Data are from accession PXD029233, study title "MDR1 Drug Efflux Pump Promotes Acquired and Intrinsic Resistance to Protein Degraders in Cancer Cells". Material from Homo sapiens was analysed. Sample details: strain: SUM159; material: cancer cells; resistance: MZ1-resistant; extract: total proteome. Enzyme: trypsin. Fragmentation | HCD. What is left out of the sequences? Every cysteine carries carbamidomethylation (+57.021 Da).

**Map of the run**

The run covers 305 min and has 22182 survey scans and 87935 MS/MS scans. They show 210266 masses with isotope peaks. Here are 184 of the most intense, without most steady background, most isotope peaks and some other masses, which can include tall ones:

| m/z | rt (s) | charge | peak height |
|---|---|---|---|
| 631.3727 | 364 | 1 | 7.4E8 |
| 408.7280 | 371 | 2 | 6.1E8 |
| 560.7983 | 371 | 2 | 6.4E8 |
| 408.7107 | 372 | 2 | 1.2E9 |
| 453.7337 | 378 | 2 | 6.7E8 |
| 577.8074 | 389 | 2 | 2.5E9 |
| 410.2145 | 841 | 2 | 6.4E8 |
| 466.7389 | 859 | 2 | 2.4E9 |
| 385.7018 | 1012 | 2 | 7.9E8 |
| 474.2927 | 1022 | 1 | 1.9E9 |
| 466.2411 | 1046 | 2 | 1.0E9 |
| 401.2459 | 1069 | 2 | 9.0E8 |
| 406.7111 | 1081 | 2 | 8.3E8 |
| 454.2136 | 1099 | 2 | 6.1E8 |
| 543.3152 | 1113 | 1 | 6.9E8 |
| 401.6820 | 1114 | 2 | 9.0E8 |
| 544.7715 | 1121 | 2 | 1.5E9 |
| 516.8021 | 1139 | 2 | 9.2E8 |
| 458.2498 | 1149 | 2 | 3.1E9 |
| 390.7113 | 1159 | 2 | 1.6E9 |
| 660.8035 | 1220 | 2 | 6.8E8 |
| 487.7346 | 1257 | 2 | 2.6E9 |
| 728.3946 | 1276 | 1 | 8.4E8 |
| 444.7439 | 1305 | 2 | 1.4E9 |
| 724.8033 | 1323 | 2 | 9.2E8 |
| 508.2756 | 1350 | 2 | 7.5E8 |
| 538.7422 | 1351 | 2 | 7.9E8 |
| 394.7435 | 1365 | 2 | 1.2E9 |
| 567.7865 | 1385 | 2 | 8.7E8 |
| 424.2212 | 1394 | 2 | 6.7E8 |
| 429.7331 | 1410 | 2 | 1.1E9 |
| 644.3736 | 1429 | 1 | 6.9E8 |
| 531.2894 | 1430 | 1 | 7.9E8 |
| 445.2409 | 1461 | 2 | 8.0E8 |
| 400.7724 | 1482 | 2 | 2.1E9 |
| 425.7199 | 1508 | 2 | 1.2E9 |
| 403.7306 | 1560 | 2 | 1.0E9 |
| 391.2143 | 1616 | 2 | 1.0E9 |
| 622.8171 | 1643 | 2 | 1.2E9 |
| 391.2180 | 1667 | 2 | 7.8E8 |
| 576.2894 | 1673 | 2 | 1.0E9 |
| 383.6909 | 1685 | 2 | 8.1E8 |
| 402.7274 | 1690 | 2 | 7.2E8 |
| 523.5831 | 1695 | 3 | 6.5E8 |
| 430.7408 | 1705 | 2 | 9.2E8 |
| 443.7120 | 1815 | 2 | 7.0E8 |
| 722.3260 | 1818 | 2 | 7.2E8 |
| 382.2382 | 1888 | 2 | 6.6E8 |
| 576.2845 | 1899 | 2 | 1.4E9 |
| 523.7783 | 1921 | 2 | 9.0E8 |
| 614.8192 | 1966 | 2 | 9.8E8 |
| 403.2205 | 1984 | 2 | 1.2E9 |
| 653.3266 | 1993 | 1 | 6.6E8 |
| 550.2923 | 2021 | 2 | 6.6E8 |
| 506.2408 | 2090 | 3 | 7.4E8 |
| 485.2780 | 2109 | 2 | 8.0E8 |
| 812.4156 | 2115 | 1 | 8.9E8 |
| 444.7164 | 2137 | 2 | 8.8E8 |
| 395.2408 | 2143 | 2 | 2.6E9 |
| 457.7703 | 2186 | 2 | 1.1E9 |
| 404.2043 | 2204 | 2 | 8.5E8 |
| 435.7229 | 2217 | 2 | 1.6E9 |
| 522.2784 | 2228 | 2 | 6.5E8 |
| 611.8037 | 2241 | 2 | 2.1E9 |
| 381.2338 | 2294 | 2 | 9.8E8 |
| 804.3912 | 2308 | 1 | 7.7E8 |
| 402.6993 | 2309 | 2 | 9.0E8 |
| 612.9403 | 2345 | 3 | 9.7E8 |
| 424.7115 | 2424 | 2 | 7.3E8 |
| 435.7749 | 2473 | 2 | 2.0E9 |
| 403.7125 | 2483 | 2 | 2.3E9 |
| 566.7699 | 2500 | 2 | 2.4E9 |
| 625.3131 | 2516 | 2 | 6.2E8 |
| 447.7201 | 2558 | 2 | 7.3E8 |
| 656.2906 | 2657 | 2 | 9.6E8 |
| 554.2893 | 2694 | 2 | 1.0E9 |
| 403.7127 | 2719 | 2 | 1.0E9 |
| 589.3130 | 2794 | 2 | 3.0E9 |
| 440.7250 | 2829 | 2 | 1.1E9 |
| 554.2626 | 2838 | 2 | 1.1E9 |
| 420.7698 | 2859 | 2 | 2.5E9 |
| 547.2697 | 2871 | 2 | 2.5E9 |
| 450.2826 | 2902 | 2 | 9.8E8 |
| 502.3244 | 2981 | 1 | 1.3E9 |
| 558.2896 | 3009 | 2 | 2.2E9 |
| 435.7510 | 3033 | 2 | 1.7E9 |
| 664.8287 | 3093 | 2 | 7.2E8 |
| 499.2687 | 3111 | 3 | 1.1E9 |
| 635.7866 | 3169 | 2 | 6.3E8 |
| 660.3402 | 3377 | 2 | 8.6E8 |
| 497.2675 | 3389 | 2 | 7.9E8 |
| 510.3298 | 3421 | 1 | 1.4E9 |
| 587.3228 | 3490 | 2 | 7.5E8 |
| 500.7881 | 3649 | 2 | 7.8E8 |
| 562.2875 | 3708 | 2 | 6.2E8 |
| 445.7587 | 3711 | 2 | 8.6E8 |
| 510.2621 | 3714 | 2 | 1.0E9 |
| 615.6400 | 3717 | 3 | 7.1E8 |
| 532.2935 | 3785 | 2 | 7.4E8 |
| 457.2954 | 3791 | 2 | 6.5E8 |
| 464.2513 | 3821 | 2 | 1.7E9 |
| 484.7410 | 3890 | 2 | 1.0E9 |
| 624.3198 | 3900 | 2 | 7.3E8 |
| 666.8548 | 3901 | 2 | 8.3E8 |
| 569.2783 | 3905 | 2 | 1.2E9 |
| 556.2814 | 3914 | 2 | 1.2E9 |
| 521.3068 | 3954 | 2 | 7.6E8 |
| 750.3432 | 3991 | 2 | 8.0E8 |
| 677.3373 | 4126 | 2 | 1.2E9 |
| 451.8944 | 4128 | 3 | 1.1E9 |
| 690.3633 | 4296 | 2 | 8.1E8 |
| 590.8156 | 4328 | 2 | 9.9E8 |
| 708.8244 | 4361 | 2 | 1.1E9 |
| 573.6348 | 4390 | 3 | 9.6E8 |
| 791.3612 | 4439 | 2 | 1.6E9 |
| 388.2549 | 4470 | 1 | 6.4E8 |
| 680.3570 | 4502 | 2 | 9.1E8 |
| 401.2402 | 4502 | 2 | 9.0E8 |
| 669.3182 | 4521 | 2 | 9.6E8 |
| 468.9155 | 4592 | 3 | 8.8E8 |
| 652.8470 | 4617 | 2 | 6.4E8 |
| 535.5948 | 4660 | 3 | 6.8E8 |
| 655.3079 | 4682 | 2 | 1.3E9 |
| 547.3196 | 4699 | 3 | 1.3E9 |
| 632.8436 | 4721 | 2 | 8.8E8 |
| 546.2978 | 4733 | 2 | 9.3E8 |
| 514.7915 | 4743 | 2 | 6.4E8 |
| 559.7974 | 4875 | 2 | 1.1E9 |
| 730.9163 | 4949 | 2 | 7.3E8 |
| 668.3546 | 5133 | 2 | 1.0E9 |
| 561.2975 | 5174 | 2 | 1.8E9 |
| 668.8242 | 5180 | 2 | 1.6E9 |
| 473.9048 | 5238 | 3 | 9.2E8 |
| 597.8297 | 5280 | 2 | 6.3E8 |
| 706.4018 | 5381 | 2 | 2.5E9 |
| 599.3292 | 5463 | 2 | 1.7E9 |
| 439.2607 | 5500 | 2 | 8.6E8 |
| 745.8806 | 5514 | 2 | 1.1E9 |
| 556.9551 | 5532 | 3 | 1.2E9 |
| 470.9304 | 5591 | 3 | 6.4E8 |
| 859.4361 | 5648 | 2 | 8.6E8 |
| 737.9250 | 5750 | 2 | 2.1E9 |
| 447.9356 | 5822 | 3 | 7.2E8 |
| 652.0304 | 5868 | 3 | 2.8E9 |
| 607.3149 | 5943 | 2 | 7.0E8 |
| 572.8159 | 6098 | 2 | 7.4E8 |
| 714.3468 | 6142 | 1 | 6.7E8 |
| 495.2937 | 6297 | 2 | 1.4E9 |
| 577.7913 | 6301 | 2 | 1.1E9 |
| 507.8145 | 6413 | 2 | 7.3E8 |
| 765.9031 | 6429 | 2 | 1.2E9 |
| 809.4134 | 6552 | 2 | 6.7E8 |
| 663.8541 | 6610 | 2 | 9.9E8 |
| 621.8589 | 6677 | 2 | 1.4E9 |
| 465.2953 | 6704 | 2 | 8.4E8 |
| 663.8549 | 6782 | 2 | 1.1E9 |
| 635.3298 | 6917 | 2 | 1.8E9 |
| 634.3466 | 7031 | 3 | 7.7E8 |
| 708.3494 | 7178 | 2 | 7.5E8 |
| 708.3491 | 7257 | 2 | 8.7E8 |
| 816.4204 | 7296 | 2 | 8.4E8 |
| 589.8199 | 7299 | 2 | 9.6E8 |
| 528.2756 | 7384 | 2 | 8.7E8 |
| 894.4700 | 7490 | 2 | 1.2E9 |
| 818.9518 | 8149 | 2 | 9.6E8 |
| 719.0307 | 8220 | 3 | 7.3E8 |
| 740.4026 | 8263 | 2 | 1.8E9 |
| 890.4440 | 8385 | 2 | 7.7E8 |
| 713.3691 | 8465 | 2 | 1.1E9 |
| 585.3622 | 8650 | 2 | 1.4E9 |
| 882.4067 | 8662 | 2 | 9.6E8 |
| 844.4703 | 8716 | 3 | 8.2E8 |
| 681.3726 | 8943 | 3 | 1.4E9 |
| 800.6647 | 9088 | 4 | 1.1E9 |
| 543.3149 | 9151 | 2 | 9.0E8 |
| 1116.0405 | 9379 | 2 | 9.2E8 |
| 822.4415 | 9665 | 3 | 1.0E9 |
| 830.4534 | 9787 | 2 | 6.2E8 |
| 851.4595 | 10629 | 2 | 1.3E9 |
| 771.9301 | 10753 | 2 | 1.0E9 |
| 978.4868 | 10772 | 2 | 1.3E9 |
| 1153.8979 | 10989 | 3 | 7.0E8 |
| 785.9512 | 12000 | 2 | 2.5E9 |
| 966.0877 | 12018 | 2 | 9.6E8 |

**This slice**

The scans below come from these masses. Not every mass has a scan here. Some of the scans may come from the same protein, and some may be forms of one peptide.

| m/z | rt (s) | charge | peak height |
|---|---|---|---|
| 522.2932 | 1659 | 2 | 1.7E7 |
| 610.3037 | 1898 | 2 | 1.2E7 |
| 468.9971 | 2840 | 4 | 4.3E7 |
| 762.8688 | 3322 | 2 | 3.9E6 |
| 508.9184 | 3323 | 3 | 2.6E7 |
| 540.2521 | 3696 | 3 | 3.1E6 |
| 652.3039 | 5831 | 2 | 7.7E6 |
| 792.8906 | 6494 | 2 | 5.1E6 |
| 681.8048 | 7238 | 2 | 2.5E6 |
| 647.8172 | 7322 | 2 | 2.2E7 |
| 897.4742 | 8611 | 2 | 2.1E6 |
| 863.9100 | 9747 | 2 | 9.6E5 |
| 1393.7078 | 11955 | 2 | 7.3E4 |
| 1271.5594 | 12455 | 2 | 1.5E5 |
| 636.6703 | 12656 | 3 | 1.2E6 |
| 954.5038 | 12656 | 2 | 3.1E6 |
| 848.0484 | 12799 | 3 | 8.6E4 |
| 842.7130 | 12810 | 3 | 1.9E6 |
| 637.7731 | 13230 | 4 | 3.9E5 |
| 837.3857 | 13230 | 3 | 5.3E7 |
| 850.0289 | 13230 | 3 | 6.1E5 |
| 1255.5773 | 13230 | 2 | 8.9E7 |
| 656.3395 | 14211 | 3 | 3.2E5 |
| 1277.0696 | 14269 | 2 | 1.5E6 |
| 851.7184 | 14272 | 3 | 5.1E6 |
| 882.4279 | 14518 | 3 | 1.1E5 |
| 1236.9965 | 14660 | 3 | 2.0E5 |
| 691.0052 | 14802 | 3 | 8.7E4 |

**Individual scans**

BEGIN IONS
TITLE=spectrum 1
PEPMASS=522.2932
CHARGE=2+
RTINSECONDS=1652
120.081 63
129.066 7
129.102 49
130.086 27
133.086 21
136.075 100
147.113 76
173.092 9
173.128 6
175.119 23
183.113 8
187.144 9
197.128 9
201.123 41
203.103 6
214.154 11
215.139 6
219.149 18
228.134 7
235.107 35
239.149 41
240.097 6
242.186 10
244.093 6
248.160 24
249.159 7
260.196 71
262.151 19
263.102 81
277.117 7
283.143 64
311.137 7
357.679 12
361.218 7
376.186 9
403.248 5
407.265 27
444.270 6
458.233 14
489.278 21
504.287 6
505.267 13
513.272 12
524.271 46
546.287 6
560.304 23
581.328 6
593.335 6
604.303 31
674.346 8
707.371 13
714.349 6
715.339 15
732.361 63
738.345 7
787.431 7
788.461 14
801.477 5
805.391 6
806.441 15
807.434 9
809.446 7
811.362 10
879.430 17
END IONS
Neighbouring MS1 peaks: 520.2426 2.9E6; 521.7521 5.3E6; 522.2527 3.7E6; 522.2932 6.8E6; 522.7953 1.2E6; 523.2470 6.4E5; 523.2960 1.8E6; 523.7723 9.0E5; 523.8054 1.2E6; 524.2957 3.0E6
Fragment annotation: none
First choice: no peptide assigned
Several fragments fit a peptide of similar m/z: YFQDQVSR [z=2] - y1 175.119, y2 262.151, b2 311.137, y3 361.218, y4 489.278, y5 604.303, y6 732.361, y7 879.430

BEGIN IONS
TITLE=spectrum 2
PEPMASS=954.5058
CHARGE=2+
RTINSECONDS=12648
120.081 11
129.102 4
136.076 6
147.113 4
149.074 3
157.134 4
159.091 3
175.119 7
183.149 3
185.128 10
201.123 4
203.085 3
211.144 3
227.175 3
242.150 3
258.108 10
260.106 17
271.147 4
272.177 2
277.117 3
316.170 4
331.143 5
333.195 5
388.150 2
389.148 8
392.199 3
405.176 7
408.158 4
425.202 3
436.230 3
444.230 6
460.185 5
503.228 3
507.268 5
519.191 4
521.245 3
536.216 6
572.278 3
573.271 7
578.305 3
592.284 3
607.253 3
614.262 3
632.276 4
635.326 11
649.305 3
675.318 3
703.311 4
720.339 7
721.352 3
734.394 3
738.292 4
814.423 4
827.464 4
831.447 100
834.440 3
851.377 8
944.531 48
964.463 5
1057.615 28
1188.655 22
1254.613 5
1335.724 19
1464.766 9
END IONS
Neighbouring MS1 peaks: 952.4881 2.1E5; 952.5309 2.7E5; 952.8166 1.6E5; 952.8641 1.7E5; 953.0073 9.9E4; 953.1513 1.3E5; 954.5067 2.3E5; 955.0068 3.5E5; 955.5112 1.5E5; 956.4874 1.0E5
Fragment annotation:
  175.119 y1 +R
  436.230 y3 +NF
  507.268 y4 +A
  578.305 y5 +A
  635.326 y6 +G
  734.394 y7 +V
  831.447 y8 +P
  944.531 y9 +L
  1057.615 y10 +I
  1188.655 y11 +M
  1335.724 y12 +F
  1464.766 y13 +E
  185.128 b2 +LA
  316.170 b3 +M
  444.230 b4 +Q
  573.271 b5 +E
  720.339 b6 +F
  851.377 b7 +M
  964.463 b8 +I
  814.423 y8-17
  703.311 b6-17
  157.134 a2
  183.149 int LP-28
  203.085 int AM
  211.144 int LP
  227.175 int IL
  258.108 int QE
  260.106 int MQ
  277.117 int EF
  331.143 int AMQ
  389.148 int MQE
  392.199 int FMI
  405.176 int QEF
  408.158 int EFM
  460.185 int AMQE
  521.245 int EFMI
  536.216 int MQEF
  120.081 F immonium
First choice: LAMQEFMILPVGAANFR (90%)

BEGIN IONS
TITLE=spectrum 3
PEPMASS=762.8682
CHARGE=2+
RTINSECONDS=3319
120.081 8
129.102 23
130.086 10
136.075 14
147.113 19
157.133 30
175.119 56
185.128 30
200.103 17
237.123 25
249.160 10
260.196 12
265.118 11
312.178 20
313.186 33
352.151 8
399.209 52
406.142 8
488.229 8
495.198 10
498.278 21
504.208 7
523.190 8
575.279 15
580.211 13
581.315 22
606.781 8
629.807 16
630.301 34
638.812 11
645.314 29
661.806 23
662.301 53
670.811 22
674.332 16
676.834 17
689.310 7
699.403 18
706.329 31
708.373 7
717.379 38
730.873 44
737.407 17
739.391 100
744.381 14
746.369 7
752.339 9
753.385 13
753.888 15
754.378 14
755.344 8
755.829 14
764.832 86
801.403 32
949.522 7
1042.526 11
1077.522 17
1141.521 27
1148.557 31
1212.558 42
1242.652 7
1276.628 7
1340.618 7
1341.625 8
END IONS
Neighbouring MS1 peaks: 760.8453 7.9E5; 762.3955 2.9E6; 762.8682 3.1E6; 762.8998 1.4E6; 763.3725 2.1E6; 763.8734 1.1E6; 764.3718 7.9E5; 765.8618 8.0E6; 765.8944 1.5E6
Fragment annotation:
  175.119 y1 +R
  312.178 y2 +H
  399.209 y3 +S
  498.278 y4 +V
  645.314 y5 +M[Oxidation]
  744.381 y6 +V
  801.403 y7 +G
  1141.521 y10 +N[Ammonia-loss]GW
  1212.558 y11 +A
  606.781 y11(2+)
  1340.618 y12 +Q
  670.811 y12(2+)
  706.329 y13(2+) +A
  185.128 b2 +LA
  313.186 b3 +Q
  581.315 y5-64
  737.407 y7-64
  1077.522 y10-64
  1148.557 y11-64
  638.812 y12-64(2+)
  661.806 y12-18(2+)
  662.301 y12-17(2+)
  674.332 y13-64(2+)
  157.133 a2
  730.873 parent-64(2+)
  1341.625 y12 13C
First choice: LAQAN[Ammonia-loss]GWGVM[Oxidation]VSHR (70%)

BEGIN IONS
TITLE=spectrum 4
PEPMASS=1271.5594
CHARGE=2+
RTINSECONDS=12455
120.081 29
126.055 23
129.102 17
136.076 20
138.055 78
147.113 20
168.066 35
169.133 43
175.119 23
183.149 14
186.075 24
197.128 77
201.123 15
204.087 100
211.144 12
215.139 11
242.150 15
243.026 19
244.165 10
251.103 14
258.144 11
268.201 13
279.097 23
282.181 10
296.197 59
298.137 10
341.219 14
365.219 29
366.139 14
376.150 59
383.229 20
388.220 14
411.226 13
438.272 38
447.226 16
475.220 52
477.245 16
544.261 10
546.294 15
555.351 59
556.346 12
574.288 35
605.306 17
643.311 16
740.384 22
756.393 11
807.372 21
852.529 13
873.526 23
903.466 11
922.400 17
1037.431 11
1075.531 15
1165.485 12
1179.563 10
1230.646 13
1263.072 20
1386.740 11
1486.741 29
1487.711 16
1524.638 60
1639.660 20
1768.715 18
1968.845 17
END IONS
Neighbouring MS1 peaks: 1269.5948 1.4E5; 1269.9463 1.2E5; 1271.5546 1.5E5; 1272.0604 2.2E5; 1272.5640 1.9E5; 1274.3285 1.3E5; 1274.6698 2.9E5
Fragment annotation:
  147.113 y1 +K
  807.372 y6
  922.400 y7 +D
  1037.431 y8 +D
  1165.485 y9 +Q
  1524.638 y12 +PFD
  1639.660 y13 +D
  1768.715 y14 +E
  1968.845 y16 +SI
  279.097 b2 +DY
  376.150 b3 +P
  475.220 b4 +V
  574.288 b5 +V
  129.102 y1-18
  258.144 y2-17
  643.311 b6-18
  756.393 b7-18
  251.103 a2
  447.226 a4
  546.294 a5
  296.197 int PVV
  383.229 int PVVS
  120.081 F immonium
  136.076 Y immonium
First choice: DYPVVSIEDPFDQDDWGAW[Dioxidation]QK (45%) / DYPVVSIEDPFDQDDW[Dioxidation]GAWQK (45%)

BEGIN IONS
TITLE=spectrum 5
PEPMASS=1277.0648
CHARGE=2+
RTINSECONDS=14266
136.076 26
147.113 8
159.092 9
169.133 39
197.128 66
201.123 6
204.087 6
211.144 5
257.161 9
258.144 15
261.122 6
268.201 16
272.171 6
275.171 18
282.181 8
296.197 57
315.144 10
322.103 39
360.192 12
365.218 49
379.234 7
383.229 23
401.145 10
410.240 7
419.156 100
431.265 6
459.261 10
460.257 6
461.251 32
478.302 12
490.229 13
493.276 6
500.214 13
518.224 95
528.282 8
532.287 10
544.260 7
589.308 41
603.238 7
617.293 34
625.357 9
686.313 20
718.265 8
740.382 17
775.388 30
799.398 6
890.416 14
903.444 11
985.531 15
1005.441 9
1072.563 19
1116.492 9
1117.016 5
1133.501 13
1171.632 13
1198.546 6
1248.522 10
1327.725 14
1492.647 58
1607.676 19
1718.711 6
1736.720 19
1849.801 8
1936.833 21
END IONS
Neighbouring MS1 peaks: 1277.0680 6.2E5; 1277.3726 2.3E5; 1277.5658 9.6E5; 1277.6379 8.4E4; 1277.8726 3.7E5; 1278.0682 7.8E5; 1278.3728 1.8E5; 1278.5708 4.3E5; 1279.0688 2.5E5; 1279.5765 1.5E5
Fragment annotation:
  147.113 y1 +K
  275.171 y2 +Q
  461.251 y3 +W
  532.287 y4 +A
  589.308 y5 +G
  775.388 y6 +W
  890.416 y7 +D
  1005.441 y8 +D
  1133.501 y9 +Q
  1248.522 y10 +D
  1492.647 y12 +PF
  1607.676 y13 +D
  1736.720 y14 +E
  1849.801 y15 +I
  1936.833 y16 +S
  322.103 b2 +[Carbamyl]-DY
  419.156 b3 +P
  518.224 b4 +V
  617.293 b5 +V
  257.161 y2-18
  258.144 y2-17
  1718.711 y14-18
  401.145 b3-18
  500.214 b4-18
  686.313 b6-18
  799.398 b7-18
  490.229 a4
  169.133 int PV-28
  197.128 int PV
  201.123 int SI
  261.122 int YP
  296.197 int PVV
  315.144 int WQ
  360.192 int YPV
  383.229 int PVVS
  459.261 int YPVV
  603.238 int PFDQD
  625.357 int PVVSIE
  718.265 int PFDQDD
  136.076 Y immonium
  159.092 W immonium
First choice: [Carbamyl]-DYPVVSIEDPFDQDDWGAWQK (85%)

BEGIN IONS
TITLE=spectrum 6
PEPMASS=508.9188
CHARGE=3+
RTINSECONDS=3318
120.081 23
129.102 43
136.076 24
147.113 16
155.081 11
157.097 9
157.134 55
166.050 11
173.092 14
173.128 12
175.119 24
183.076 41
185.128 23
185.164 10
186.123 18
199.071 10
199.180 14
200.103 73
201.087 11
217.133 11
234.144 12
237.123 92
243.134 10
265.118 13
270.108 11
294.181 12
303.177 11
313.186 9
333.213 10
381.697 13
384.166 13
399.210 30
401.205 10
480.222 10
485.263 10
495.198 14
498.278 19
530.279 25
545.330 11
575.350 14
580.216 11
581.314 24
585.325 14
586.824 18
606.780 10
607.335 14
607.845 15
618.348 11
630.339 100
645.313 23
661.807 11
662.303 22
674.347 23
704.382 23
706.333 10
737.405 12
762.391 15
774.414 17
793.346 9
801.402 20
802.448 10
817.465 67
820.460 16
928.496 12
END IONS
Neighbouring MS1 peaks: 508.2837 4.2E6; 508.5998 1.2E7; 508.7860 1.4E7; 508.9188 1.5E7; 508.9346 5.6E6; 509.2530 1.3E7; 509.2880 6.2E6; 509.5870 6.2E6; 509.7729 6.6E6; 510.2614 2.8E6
Fragment annotation:
  175.119 y1 +R
  399.210 y3 +SH
  498.278 y4 +V
  645.313 y5 +M[Oxidation]
  801.402 y7 +GV
  401.205 y7(2+)
  606.780 y11(2+)
  706.333 y13(2+) +AQ
  185.128 b2 +LA
  313.186 b3 +Q
  581.314 y5-64
  737.405 y7-64
  661.807 y12-18(2+)
  662.303 y12-17(2+)
  157.134 a2
First choice: LAQAN[Ammonia-loss]GWGVM[Oxidation]VSHR (70%)

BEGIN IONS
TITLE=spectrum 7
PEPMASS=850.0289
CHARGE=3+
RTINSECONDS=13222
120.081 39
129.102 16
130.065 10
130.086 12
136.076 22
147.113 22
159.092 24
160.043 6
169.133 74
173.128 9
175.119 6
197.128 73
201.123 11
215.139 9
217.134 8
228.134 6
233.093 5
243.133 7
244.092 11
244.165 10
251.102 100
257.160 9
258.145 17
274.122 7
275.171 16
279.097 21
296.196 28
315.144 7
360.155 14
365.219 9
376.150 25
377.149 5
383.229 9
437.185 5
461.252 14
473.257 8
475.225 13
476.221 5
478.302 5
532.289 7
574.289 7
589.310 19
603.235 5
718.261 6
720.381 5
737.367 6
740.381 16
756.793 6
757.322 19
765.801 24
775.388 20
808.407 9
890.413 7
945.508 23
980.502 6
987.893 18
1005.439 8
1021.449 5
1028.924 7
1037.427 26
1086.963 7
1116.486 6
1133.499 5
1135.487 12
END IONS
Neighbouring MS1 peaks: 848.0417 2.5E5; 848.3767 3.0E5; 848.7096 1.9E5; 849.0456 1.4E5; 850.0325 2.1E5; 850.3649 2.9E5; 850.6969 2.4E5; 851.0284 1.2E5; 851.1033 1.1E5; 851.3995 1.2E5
Compared with scan 5, the neutral mass is about 5.05 Da lighter. Recurring here: that scan's y2, y3, y4, y5, y6, y7, y8 and y9.
Fragment annotation:
  147.113 y1 +K
  275.171 y2 +Q
  461.252 y3 +W
  532.289 y4 +A
  589.310 y5 +G
  775.388 y6 +W
  890.413 y7 +D
  1005.439 y8 +D
  1133.499 y9 +Q
  987.893 y16(2+)
  1037.427 y17(2+) +V
  1086.963 y18(2+) +V
  1135.487 y19(2+) +P
  279.097 b2 +DY
  376.150 b3 +P
  574.289 b5 +VV
  129.102 y1-18
  130.086 y1-17
  257.160 y2-18
  258.145 y2-17
  1028.924 y17-17(2+)
  251.102 a2
  169.133 int PV-28
  173.128 int SI-28
  197.128 int PV
  201.123 int SI
  215.139 int IE-28
  243.133 int IE
  244.092 int DQ
  296.196 int PVV
  315.144 int WQ
  360.155 int PFD
  383.229 int PVVS
  120.081 F immonium
  136.076 Y immonium
  159.092 W immonium
First choice: DYPVVSIEDPFDQDDWGAWQK plus a calcium ion in place of two protons (+37.947 Da), site not determined (90%)

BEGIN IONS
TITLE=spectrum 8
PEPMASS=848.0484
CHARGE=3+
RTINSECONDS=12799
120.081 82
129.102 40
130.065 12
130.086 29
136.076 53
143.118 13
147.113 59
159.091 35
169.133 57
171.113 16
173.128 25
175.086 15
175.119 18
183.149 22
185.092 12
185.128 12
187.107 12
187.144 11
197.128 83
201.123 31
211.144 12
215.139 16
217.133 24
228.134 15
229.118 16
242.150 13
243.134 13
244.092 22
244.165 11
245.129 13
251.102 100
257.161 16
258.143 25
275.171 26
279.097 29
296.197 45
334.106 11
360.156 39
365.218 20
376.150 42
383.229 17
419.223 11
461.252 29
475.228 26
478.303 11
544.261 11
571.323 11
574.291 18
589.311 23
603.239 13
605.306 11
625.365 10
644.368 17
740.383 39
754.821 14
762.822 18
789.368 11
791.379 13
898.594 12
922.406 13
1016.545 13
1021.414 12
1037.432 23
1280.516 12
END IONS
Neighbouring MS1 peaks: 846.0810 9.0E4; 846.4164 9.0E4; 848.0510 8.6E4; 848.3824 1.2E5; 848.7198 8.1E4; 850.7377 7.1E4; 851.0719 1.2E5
Against scan 7, this peptide measures about 5.94 Da lighter. Shared peaks include scan 7's b2, b3, b5, y1, y2, y3 and y5.
Fragment annotation:
  147.113 y1 +K
  275.171 y2 +Q
  461.252 y3 +W
  589.311 y5 +GA
  922.406 y7 +DW[Dioxidation]
  1037.432 y8 +D
  1280.516 y10 +DQ
  762.822 y12(2+) +PF
  279.097 b2 +DY
  376.150 b3 +P
  574.291 b5 +VV
  129.102 y1-18
  130.086 y1-17
  257.161 y2-18
  258.143 y2-17
  251.102 a2
  169.133 int PV-28
  173.128 int SI-28
  187.107 int VS
  197.128 int PV
  201.123 int SI
  215.139 int IE-28
  217.133 int PF-28
  243.134 int IE
  244.092 int DQ
  245.129 int PF
  296.197 int PVV
  334.106 int DW[Dioxidation]
  360.156 int DPF
  383.229 int PVVS
  603.239 int PFDQD
  120.081 F immonium
  136.076 Y immonium
  159.091 W immonium
First choice: DYPVVSIEDPFDQDDW[Dioxidation]GAWQK (90%)

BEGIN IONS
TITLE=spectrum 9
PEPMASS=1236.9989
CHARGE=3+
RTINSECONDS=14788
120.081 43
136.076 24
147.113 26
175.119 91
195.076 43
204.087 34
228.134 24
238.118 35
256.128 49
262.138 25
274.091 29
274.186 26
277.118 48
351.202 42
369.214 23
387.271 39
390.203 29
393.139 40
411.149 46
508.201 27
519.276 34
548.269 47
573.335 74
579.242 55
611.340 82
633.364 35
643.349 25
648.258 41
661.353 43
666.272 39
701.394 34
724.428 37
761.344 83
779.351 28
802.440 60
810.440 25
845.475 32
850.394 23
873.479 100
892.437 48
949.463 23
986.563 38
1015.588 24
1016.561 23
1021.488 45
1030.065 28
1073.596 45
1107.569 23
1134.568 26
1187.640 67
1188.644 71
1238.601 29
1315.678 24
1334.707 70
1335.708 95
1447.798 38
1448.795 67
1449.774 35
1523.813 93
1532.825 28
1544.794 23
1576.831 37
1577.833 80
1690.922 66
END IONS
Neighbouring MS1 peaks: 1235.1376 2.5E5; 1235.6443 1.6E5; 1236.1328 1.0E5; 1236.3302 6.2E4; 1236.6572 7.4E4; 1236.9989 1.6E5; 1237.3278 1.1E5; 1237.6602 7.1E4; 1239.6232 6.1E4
Fragment annotation:
  147.113 y1 +K
  262.138 y2 +D
  519.276 y5 +SAV
  845.475 y8 +LNV
  1015.588 y10 +GI
  1315.678 y13 +DAN
  1335.708 y25(2+)
  277.118 b2 +FE
  390.203 b3 +L
  548.269 b5 +TG
  661.353 b6 +I
  1448.795 b14
  1576.831 b15 +Q
  643.349 b6-18
  1334.707 b13-17
  1188.644 b22-18(2+)
  633.364 a6
  120.081 F immonium
First choice: FELTGIP[Oxidation]PAPRGVPQIEVTFDIDANGILNVSAVDK (10%) / FELTGIPP[Oxidation]APRGVPQIEVTFDIDANGILNVSAVDK (10%) / FELTGIPPAP[Oxidation]RGVPQIEVTFDIDANGILNVSAVDK (10%)

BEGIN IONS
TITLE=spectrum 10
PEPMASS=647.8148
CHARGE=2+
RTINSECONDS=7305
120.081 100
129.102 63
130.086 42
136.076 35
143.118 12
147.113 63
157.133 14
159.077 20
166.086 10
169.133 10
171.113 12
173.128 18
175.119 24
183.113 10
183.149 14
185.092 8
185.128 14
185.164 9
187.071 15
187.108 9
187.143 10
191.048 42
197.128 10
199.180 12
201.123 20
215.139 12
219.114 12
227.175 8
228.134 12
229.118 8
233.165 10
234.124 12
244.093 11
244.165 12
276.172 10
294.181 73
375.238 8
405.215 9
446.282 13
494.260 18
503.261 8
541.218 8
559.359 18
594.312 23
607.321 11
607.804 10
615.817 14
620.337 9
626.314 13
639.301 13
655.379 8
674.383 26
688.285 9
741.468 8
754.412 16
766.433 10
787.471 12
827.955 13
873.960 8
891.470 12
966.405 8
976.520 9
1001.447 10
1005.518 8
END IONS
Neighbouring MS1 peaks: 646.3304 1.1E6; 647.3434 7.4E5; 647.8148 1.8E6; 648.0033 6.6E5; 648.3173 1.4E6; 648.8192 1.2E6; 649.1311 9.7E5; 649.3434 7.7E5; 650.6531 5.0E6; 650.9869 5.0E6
Fragment annotation:
  147.113 y1 +K
  294.181 y2 +F
  494.260 y4 +AE
  754.412 y6 +FI
  891.470 y7 +H
  1005.518 y8 +N
  503.261 y8(2+)
  191.048 b1 +[Carbamyl]-M[Oxidation]
  541.218 b4 +VNH
  688.285 b5 +F
  1001.447 b8 +IAE
  129.102 y1-18
  130.086 y1-17
  276.172 y2-18
  405.215 y3-18
  615.817 parent-64(2+)
  639.301 parent-17(2+)
  120.081 F immonium
First choice: [Carbamyl]-M[Oxidation]VNHFIAEFK (90%)

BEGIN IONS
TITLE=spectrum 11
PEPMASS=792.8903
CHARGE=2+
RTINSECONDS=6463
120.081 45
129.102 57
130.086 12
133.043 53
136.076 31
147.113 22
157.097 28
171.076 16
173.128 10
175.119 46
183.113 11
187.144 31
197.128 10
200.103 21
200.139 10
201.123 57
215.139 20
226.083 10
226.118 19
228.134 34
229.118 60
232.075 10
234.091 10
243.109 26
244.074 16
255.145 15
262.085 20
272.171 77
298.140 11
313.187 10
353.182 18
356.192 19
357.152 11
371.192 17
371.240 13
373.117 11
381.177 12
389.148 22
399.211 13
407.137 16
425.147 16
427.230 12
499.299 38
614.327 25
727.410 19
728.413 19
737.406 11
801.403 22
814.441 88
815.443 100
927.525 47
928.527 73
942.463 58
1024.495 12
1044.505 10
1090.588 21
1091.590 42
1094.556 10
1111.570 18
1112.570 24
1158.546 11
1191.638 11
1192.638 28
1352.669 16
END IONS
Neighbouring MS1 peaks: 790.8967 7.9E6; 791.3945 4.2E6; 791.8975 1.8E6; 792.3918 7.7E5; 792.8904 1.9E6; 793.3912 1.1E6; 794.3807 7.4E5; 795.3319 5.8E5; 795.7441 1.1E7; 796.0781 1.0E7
Fragment annotation:
  175.119 y1 +R
  399.211 y3 +SH
  801.403 y7
  1044.505 y9 +GW
  1158.546 y10 +N
  157.097 b1 +[Carbamyl]-L
  228.134 b2 +A
  356.192 b3 +Q
  427.230 b4 +A
  737.406 y7-64
  129.102 a1
  200.139 a2
First choice: [Carbamyl]-LAQANGWGVM[Oxidation]VSHR (70%)

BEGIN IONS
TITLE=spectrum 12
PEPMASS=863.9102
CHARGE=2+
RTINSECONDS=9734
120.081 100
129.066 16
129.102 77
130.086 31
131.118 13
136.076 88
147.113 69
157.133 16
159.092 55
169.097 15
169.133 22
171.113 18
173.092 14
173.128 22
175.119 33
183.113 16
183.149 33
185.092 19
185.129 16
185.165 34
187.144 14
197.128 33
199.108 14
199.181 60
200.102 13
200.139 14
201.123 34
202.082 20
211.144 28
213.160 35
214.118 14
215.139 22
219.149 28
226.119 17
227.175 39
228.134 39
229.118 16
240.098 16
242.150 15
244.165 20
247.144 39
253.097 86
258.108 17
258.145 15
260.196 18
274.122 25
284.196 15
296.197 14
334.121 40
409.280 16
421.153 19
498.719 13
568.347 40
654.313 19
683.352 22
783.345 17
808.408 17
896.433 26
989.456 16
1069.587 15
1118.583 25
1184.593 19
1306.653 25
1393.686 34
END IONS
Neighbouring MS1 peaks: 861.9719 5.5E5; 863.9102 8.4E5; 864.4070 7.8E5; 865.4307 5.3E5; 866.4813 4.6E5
Fragment annotation:
  147.113 y1 +K
  654.313 y6
  783.345 y7 +E
  896.433 y8 +L
  1306.653 y12
  1393.686 y13 +S
  334.121 b2 +WM[Oxidation]
  421.153 b3 +S
  129.102 y1-18
  130.086 y1-17
  120.081 F immonium
  159.092 W immonium
First choice: WM[Oxidation]SPEAILEGDFSTK (90%)

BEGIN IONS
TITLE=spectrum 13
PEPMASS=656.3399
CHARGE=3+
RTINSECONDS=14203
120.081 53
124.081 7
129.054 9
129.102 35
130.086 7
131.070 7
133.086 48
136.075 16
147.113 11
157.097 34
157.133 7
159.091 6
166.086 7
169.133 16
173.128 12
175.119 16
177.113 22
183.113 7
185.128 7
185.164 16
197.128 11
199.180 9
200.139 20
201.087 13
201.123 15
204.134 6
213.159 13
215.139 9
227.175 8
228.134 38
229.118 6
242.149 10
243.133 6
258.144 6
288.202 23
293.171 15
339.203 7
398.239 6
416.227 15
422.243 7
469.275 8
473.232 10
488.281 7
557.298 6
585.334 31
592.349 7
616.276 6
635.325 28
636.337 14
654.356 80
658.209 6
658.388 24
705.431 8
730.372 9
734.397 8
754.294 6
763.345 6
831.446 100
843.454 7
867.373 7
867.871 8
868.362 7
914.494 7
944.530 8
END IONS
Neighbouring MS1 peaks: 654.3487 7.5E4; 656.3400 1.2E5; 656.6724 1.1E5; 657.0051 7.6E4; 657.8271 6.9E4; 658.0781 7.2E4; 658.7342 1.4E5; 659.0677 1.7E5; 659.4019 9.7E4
Compared with scan 2, the neutral mass is about 59.00 Da heavier. Shared peaks include scan 2's y1, y6, y7, y8 and y9.
Fragment annotation:
  175.119 y1 +R
  635.325 y6
  734.397 y7 +V
  831.446 y8 +P
  416.227 y8(2+)
  944.530 y9 +L
  157.097 b1 +[Carbamyl]-L
  228.134 b2 +A
  616.276 b5 +MQE
  763.345 b6 +F
  129.102 a1
  200.139 a2
  120.081 F immonium
First choice: [Carbamyl]-LAMQEFM[Oxidation]ILPVGAANFR (85%)

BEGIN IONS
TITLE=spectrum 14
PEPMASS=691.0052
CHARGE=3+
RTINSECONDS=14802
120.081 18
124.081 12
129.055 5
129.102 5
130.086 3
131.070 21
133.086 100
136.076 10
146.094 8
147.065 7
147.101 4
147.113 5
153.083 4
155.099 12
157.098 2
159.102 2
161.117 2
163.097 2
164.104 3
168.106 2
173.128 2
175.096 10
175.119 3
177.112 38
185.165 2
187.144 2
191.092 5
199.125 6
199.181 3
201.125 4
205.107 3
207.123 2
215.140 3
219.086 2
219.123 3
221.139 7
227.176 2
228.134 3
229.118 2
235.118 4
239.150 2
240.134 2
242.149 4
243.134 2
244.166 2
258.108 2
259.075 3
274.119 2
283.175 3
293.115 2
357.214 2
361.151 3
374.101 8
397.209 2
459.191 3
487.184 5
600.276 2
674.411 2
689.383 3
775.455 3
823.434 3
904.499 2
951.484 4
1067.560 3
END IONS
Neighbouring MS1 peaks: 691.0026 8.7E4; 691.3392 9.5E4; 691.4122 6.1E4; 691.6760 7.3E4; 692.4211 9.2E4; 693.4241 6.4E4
Fragment annotation:
  147.113 y1 +K
  674.411 y6
  775.455 y7 +T
  904.499 y8 +E
  1067.560 y9 +Y
  259.075 b2 +[Gln->pyro-Glu]-QM[Oxidation]
  374.101 b3 +D
  487.184 b4 +L
  600.276 b5 +L
  129.102 y1-18
  130.086 y1-17
  459.191 a4
  120.081 F immonium
  136.076 Y immonium
First choice: [Gln->pyro-Glu]-QM[Oxidation]DLLQEFYETTLEALK (99%)

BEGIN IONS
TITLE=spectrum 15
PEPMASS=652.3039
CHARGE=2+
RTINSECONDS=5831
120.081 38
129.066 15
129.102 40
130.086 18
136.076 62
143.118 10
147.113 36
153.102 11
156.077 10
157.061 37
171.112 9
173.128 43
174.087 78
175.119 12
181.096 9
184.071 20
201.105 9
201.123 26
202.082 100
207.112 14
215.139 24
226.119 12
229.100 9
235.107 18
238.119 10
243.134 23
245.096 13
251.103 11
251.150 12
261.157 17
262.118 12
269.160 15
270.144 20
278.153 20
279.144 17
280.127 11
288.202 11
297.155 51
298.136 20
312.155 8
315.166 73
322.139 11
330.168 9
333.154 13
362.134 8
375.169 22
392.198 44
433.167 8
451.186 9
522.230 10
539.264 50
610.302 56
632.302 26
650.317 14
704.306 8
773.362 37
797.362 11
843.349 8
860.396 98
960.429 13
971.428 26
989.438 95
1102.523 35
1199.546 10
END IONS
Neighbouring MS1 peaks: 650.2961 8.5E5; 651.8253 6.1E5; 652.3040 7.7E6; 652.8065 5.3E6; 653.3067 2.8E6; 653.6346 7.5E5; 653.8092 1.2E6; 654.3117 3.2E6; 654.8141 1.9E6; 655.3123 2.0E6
Fragment annotation:
  147.113 y1 +K
  278.153 y2 +M
  392.198 y3 +N
  539.264 y4 +F
  610.302 y5 +A
  773.362 y6 +Y
  860.396 y7 +S
  989.438 y8 +E
  1102.523 y9 +L
  202.082 b2 +NS
  315.166 b3 +L
  129.102 y1-18
  130.086 y1-17
  375.169 y3-17
  971.428 y8-18
  184.071 b2-18
  297.155 b3-18
  298.136 b3-17
  174.087 a2
  173.128 int SL-28
  201.123 int SL
  207.112 int YA-28
  215.139 int LE-28
  235.107 int YA
  243.134 int LE
  251.103 int SY
  262.118 int FN
  312.155 int SLE-18
  322.139 int SYA
  330.168 int SLE
  333.154 int AFN
  120.081 F immonium
  136.076 Y immonium
First choice: NSLESYAFNMK (99%)

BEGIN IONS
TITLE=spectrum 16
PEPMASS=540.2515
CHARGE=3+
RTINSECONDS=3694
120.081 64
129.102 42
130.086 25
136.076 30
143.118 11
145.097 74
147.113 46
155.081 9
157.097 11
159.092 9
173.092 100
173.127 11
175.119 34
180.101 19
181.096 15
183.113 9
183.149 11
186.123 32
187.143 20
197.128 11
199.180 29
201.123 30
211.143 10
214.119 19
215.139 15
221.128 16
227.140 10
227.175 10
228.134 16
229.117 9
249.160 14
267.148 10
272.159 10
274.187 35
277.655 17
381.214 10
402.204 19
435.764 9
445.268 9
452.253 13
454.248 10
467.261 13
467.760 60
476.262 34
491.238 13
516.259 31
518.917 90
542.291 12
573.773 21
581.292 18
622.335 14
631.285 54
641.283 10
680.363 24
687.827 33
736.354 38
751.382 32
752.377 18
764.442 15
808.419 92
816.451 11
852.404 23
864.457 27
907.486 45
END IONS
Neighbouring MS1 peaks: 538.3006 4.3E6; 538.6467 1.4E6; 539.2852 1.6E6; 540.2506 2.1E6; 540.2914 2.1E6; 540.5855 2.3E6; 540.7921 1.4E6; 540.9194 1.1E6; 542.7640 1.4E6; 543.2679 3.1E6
Fragment annotation:
  175.119 y1 +R
  274.187 y2 +V
  402.204 y6(2+)
  516.259 y8(2+) +LD
  573.773 y9(2+) +D
  631.285 y10(2+) +D
  687.827 y11(2+) +L
  736.354 y12(2+) +P
  491.238 y12(3+)
  181.096 b2-64
  518.917 parent-64(3+)
First choice: M[Oxidation]PLDDLDREDEVR (99%)

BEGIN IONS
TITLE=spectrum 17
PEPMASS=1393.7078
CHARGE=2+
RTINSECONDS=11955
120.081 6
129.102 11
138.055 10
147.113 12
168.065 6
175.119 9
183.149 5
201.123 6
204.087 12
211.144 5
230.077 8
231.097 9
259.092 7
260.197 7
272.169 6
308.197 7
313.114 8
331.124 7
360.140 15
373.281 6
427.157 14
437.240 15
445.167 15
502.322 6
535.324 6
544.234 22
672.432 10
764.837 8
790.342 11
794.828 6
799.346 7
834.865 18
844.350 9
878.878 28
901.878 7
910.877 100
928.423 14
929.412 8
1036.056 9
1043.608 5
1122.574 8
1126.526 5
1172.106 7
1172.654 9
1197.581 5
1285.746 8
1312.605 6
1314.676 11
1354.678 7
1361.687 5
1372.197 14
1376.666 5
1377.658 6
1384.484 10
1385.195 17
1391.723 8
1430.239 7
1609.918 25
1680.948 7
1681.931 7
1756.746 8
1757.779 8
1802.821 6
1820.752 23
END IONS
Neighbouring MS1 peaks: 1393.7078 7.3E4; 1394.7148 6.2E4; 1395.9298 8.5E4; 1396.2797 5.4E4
Fragment annotation:
  147.113 y1 +K
  260.197 y2 +L
  373.281 y3 +L
  502.322 y4 +E
  672.432 y6 +GL
  1043.608 y9 +NKE
  1172.654 y10 +E
  1285.746 y11 +L
  1609.918 y14 +PNI
  1680.948 y15 +A
  1036.056 y19(2+)
  1314.676 y25(2+)
  230.077 b2 +[Carbamyl]-DA
  331.124 b3 +T
  445.167 b4 +N
  544.234 b5 +V
  129.102 y1-18
  313.114 b3-18
  427.157 b4-18
  1385.195 parent-17(2+)
  120.081 F immonium
First choice: [Carbamyl]-DATNVGDEGGFAPNILENKEGLELLK (90%)

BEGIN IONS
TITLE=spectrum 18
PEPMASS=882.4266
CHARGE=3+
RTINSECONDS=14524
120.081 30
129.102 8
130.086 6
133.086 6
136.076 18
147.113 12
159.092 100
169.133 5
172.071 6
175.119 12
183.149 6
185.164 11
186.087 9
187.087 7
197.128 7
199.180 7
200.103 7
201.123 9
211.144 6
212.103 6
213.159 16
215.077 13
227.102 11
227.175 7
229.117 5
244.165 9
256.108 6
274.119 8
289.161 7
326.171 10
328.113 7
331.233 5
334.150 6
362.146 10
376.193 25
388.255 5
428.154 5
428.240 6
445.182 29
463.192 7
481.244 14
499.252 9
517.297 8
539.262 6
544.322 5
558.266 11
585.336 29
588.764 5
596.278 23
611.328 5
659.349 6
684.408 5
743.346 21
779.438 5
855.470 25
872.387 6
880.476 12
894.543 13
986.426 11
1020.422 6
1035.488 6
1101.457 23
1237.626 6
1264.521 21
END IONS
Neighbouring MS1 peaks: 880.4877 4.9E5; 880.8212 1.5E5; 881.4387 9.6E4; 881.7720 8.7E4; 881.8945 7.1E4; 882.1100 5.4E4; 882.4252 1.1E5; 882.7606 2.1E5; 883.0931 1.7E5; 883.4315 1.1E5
Fragment annotation:
  147.113 y1 +K
  388.255 y3 +LQ
  517.297 y4 +E
  880.476 y7 +TYV
  1237.626 y10 +DEI
  1035.488 y17(2+)
  215.077 b2 +[Carbamyl]-GN
  362.146 b3 +F
  463.192 b4 +T
  129.102 y1-18
  130.086 y1-17
  445.182 b4-18
  558.266 b5-18
  334.150 a3
  326.171 int PEV
  120.081 F immonium
  136.076 Y immonium
First choice: [Carbamyl]-GNFTLPEVAECFDEITYVELQK (35%)

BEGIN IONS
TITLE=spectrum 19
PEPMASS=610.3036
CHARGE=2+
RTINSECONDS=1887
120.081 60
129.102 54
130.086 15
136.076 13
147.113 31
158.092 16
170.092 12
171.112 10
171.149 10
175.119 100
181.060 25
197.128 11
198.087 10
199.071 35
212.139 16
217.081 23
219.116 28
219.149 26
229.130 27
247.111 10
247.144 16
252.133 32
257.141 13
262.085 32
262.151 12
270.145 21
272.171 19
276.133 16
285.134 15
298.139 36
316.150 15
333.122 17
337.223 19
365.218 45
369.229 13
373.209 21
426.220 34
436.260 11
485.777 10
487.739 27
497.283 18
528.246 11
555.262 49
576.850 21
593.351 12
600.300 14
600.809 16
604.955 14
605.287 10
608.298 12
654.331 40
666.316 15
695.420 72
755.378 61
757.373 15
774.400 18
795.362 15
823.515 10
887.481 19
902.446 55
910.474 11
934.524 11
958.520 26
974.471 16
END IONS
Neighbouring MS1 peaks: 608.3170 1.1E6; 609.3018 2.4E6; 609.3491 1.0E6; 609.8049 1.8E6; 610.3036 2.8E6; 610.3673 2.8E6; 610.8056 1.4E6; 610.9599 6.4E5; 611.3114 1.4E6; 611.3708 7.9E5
Fragment annotation:
  147.113 y1 +K
  774.400 y6
  887.481 y7 +I
  958.520 y8 +A
  262.085 b2 +NM[Oxidation]
  333.122 b3 +A
  129.102 y1-18
  130.086 y1-17
  757.373 y6-17
  198.087 b2-64
First choice: NM[Oxidation]AIQQELEK (90%)

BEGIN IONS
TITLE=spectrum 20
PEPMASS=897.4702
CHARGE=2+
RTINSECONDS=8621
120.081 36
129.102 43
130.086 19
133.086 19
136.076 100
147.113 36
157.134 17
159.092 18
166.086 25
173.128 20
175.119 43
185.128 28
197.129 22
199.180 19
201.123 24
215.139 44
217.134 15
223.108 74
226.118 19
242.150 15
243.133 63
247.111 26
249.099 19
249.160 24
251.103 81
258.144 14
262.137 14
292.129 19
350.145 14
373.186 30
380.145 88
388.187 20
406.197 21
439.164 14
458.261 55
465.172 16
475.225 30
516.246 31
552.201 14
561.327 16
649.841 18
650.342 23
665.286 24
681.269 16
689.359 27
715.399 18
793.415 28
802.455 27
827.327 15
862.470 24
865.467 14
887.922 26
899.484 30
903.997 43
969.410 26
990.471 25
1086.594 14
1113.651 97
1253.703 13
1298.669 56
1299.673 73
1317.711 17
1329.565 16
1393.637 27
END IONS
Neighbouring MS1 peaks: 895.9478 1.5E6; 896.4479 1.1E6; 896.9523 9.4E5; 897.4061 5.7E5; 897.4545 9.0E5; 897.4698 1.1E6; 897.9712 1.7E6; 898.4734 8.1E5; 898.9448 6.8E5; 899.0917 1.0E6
Fragment annotation:
  147.113 y1 +K
  561.327 y5
  1113.651 y10
  1317.711 y12 +GM[Oxidation]
  243.133 b2 +EL
  406.197 b3 +Y
  129.102 y1-18
  130.086 y1-17
  258.144 y2-18
  1253.703 y12-64
  388.187 b3-18
  516.246 b5-18
  215.139 a2
  865.467 parent-64(2+)
  292.129 int YAG
  439.164 int YAGM[Oxidation]
  136.076 Y immonium
First choice: ELYAGM[Oxidation]PTIQITALEK (90%)

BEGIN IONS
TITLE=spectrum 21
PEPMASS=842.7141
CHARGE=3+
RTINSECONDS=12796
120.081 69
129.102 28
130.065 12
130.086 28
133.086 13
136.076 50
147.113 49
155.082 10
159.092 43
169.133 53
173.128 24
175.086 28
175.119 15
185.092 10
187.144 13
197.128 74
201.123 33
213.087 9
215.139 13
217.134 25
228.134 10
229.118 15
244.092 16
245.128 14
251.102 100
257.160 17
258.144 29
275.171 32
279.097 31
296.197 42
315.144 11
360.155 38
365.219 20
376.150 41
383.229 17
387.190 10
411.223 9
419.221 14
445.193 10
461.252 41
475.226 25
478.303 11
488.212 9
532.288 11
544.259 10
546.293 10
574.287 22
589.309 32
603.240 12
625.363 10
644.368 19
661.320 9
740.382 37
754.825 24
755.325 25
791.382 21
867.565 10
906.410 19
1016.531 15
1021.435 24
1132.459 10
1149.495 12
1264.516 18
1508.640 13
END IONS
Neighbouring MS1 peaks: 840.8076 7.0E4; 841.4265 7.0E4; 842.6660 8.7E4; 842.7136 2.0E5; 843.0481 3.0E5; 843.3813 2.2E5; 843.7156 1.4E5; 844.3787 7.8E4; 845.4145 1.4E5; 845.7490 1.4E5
Compared with scan 8, this peptide measures about 16.00 Da lighter. Shared peaks include that scan's b2, b3, b5, y1, y2, y3 and y5. Moved by the same mass, divided by the ion's charge: scan 8's y7 to 906.410, y8 to 1021.435, y10 to 1264.516, y12(2+) to 754.825.
Fragment annotation:
  147.113 y1 +K
  275.171 y2 +Q
  461.252 y3 +W
  532.288 y4 +A
  589.309 y5 +G
  791.382 y6 +W[Oxidation]
  906.410 y7 +D
  1021.435 y8 +D
  1149.495 y9 +Q
  1264.516 y10 +D
  1508.640 y12 +PF
  754.825 y12(2+)
  279.097 b2 +DY
  376.150 b3 +P
  574.287 b5 +VV
  661.320 b6 +S
  129.102 y1-18
  130.086 y1-17
  257.160 y2-18
  258.144 y2-17
  445.193 y7-17(2+)
  1132.459 y9-17
  251.102 a2
  546.293 a5
  169.133 int PV-28
  173.128 int SI-28
  185.092 int DP-28
  197.128 int PV
  201.123 int SI
  213.087 int DP
  217.134 int PF-28
  244.092 int DQ
  245.128 int PF
  296.197 int PVV
  315.144 int WQ
  360.155 int DPF
  383.229 int PVVS
  488.212 int PFDQ
  603.240 int PFDQD
  120.081 F immonium
  136.076 Y immonium
  159.092 W immonium
  755.325 y12(2+) 13C
First choice: DYPVVSIEDPFDQDDW[Oxidation]GAWQK (90%)

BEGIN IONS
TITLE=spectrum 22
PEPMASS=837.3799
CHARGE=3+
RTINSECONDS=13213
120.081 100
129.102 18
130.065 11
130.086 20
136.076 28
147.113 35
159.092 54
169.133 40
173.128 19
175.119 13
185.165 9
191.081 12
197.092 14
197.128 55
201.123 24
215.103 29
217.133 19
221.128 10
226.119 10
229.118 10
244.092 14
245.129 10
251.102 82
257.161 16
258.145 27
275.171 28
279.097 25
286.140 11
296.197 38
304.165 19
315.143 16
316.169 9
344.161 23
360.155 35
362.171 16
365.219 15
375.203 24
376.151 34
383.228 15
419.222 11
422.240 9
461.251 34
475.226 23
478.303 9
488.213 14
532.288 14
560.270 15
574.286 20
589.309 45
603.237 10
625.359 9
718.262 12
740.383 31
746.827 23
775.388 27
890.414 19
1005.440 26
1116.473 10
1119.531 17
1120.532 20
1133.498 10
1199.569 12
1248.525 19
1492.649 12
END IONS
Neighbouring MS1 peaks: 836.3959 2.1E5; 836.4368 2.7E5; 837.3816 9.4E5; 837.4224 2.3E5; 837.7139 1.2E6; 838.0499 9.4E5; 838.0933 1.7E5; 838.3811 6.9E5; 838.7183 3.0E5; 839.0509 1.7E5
Relative to scan 21, this peptide measures about 16.00 Da lighter. Recurring here: scan 21's b2, b3, b5, y1, y2, y3, y4 and y5. Shifted by that mass: that scan's y6 to 775.388, y7 to 890.414, y8 to 1005.440, y9 to 1133.498, y10 to 1248.525.
Fragment annotation:
  147.113 y1 +K
  275.171 y2 +Q
  461.251 y3 +W
  532.288 y4 +A
  589.309 y5 +G
  775.388 y6 +W
  890.414 y7 +D
  1005.440 y8 +D
  1133.498 y9 +Q
  1248.525 y10 +D
  1492.649 y12 +PF
  746.827 y12(2+)
  279.097 b2 +DY
  376.151 b3 +P
  574.286 b5 +VV
  129.102 y1-18
  130.086 y1-17
  257.161 y2-18
  258.145 y2-17
  1116.473 y9-17
  251.102 a2
  169.133 int PV-28
  173.128 int SI-28
  197.128 int PV
  201.123 int SI
  217.133 int PF-28
  244.092 int DQ
  245.129 int PF
  296.197 int PVV
  315.143 int WQ
  360.155 int DPF
  383.228 int PVVS
  488.213 int PFDQ
  603.237 int PFDQD
  625.359 int PVVSIE
  120.081 F immonium
  136.076 Y immonium
  159.092 W immonium
First choice: DYPVVSIEDPFDQDDWGAWQK (99%)

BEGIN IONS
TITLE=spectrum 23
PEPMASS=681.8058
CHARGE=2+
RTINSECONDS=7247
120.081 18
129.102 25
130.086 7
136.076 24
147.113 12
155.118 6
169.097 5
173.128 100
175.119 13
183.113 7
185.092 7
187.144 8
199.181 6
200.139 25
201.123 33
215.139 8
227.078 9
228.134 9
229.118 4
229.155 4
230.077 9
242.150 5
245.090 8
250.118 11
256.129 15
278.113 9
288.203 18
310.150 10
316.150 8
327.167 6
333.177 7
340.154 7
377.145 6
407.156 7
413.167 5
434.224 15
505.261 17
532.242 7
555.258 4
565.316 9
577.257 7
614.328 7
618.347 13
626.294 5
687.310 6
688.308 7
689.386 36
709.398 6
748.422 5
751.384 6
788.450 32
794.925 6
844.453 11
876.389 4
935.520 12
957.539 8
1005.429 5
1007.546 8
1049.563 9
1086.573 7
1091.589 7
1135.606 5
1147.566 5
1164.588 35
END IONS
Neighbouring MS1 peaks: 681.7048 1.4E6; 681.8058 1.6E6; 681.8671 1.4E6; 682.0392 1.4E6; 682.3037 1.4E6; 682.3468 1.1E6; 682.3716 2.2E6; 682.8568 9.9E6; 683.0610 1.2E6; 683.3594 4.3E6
Fragment annotation:
  147.113 y1 +K
  555.258 y4 +FNM[Oxidation]
  626.294 y5 +A
  876.389 y7 +SY
  1005.429 y8 +E
  245.090 b2 +[Carbamyl]-NS
  129.102 y1-18
  130.086 y1-17
  227.078 b2-18
  120.081 F immonium
  136.076 Y immonium
First choice: [Carbamyl]-NSLESYAFNM[Oxidation]K (35%)

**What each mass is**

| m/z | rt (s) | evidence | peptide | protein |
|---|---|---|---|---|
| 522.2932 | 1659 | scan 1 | no label | - |
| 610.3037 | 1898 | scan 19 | NM[Oxidation]AIQQELEK | STAMBP |
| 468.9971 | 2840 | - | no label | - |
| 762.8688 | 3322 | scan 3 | LAQAN[Ammonia-loss]GWGVM[Oxidation]VSHR (uncertain) | ENO1, if the peptide is right |
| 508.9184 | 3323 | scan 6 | LAQAN[Ammonia-loss]GWGVM[Oxidation]VSHR (uncertain) | ENO1, if the peptide is right |
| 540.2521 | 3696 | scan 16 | M[Oxidation]PLDDLDREDEVR | NUP107 |
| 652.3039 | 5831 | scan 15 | NSLESYAFNMK | HSPA8 |
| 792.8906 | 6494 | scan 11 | [Carbamyl]-LAQANGWGVM[Oxidation]VSHR (uncertain) | ENO1, if the peptide is right |
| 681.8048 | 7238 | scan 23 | [Carbamyl]-NSLESYAFNM[Oxidation]K (only a guess) | HSPA8, if the peptide is right |
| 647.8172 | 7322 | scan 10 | [Carbamyl]-M[Oxidation]VNHFIAEFK | HSPA8 |
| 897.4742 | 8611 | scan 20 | ELYAGM[Oxidation]PTIQITALEK | HEATR1 |
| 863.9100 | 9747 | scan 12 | WM[Oxidation]SPEAILEGDFSTK | PTK7 |
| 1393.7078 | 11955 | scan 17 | [Carbamyl]-DATNVGDEGGFAPNILENKEGLELLK | ENO1 |
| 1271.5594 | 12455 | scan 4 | DYPVVSIEDPFDQDDWGAW[Dioxidation]QK (site uncertain) | ENO1 |
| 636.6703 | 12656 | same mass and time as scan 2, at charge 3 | LAMQEFMILPVGAANFR | ENO1 |
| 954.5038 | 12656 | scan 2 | LAMQEFMILPVGAANFR | ENO1 |
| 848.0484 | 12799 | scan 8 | DYPVVSIEDPFDQDDW[Dioxidation]GAWQK | ENO1 |
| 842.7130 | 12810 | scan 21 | DYPVVSIEDPFDQDDW[Oxidation]GAWQK | ENO1 |
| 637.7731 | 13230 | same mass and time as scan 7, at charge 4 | DYPVVSIEDPFDQDDWGAWQK and a calcium ion in place of two protons (+37.947 Da), position not fixed by the fragments | ENO1 |
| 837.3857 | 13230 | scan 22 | DYPVVSIEDPFDQDDWGAWQK | ENO1 |
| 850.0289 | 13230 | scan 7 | DYPVVSIEDPFDQDDWGAWQK + a calcium ion in place of two protons (+37.947 Da) (site open) | ENO1 |
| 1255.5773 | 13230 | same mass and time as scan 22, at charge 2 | DYPVVSIEDPFDQDDWGAWQK | ENO1 |
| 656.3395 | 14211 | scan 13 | [Carbamyl]-LAMQEFM[Oxidation]ILPVGAANFR | ENO1 |
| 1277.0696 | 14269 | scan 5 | [Carbamyl]-DYPVVSIEDPFDQDDWGAWQK | ENO1 |
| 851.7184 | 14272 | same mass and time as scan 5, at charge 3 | [Carbamyl]-DYPVVSIEDPFDQDDWGAWQK | ENO1 |
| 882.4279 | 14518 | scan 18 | [Carbamyl]-GNFTLPEVAECFDEITYVELQK (only a guess) | HNRNPU, if the peptide is right |
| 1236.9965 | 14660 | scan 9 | FELTGIP[Oxidation]PAPRGVPQIEVTFDIDANGILNVSAVDK (only a guess) | HSPA8, if the peptide is right |
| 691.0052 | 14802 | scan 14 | [Gln->pyro-Glu]-QM[Oxidation]DLLQEFYETTLEALK | COPS2 |

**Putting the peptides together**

- Scans 2, 4, 5, 7, 8, 13, 17, 21 and 22: 3 peptides of Alpha-enolase (ENO1, P06733). These scans cover residues 163-179, 203-228 and 286-306 of its 434 residues. Scans 3, 6 and 11 may belong here too.
- Scans 10 and 15: 2 peptides of Heat shock cognate 71 kDa protein (HSPA8, P11142). These scans cover residues 237-246 and 540-550 of its 646 residues. Scans 9 and 23 may belong here too.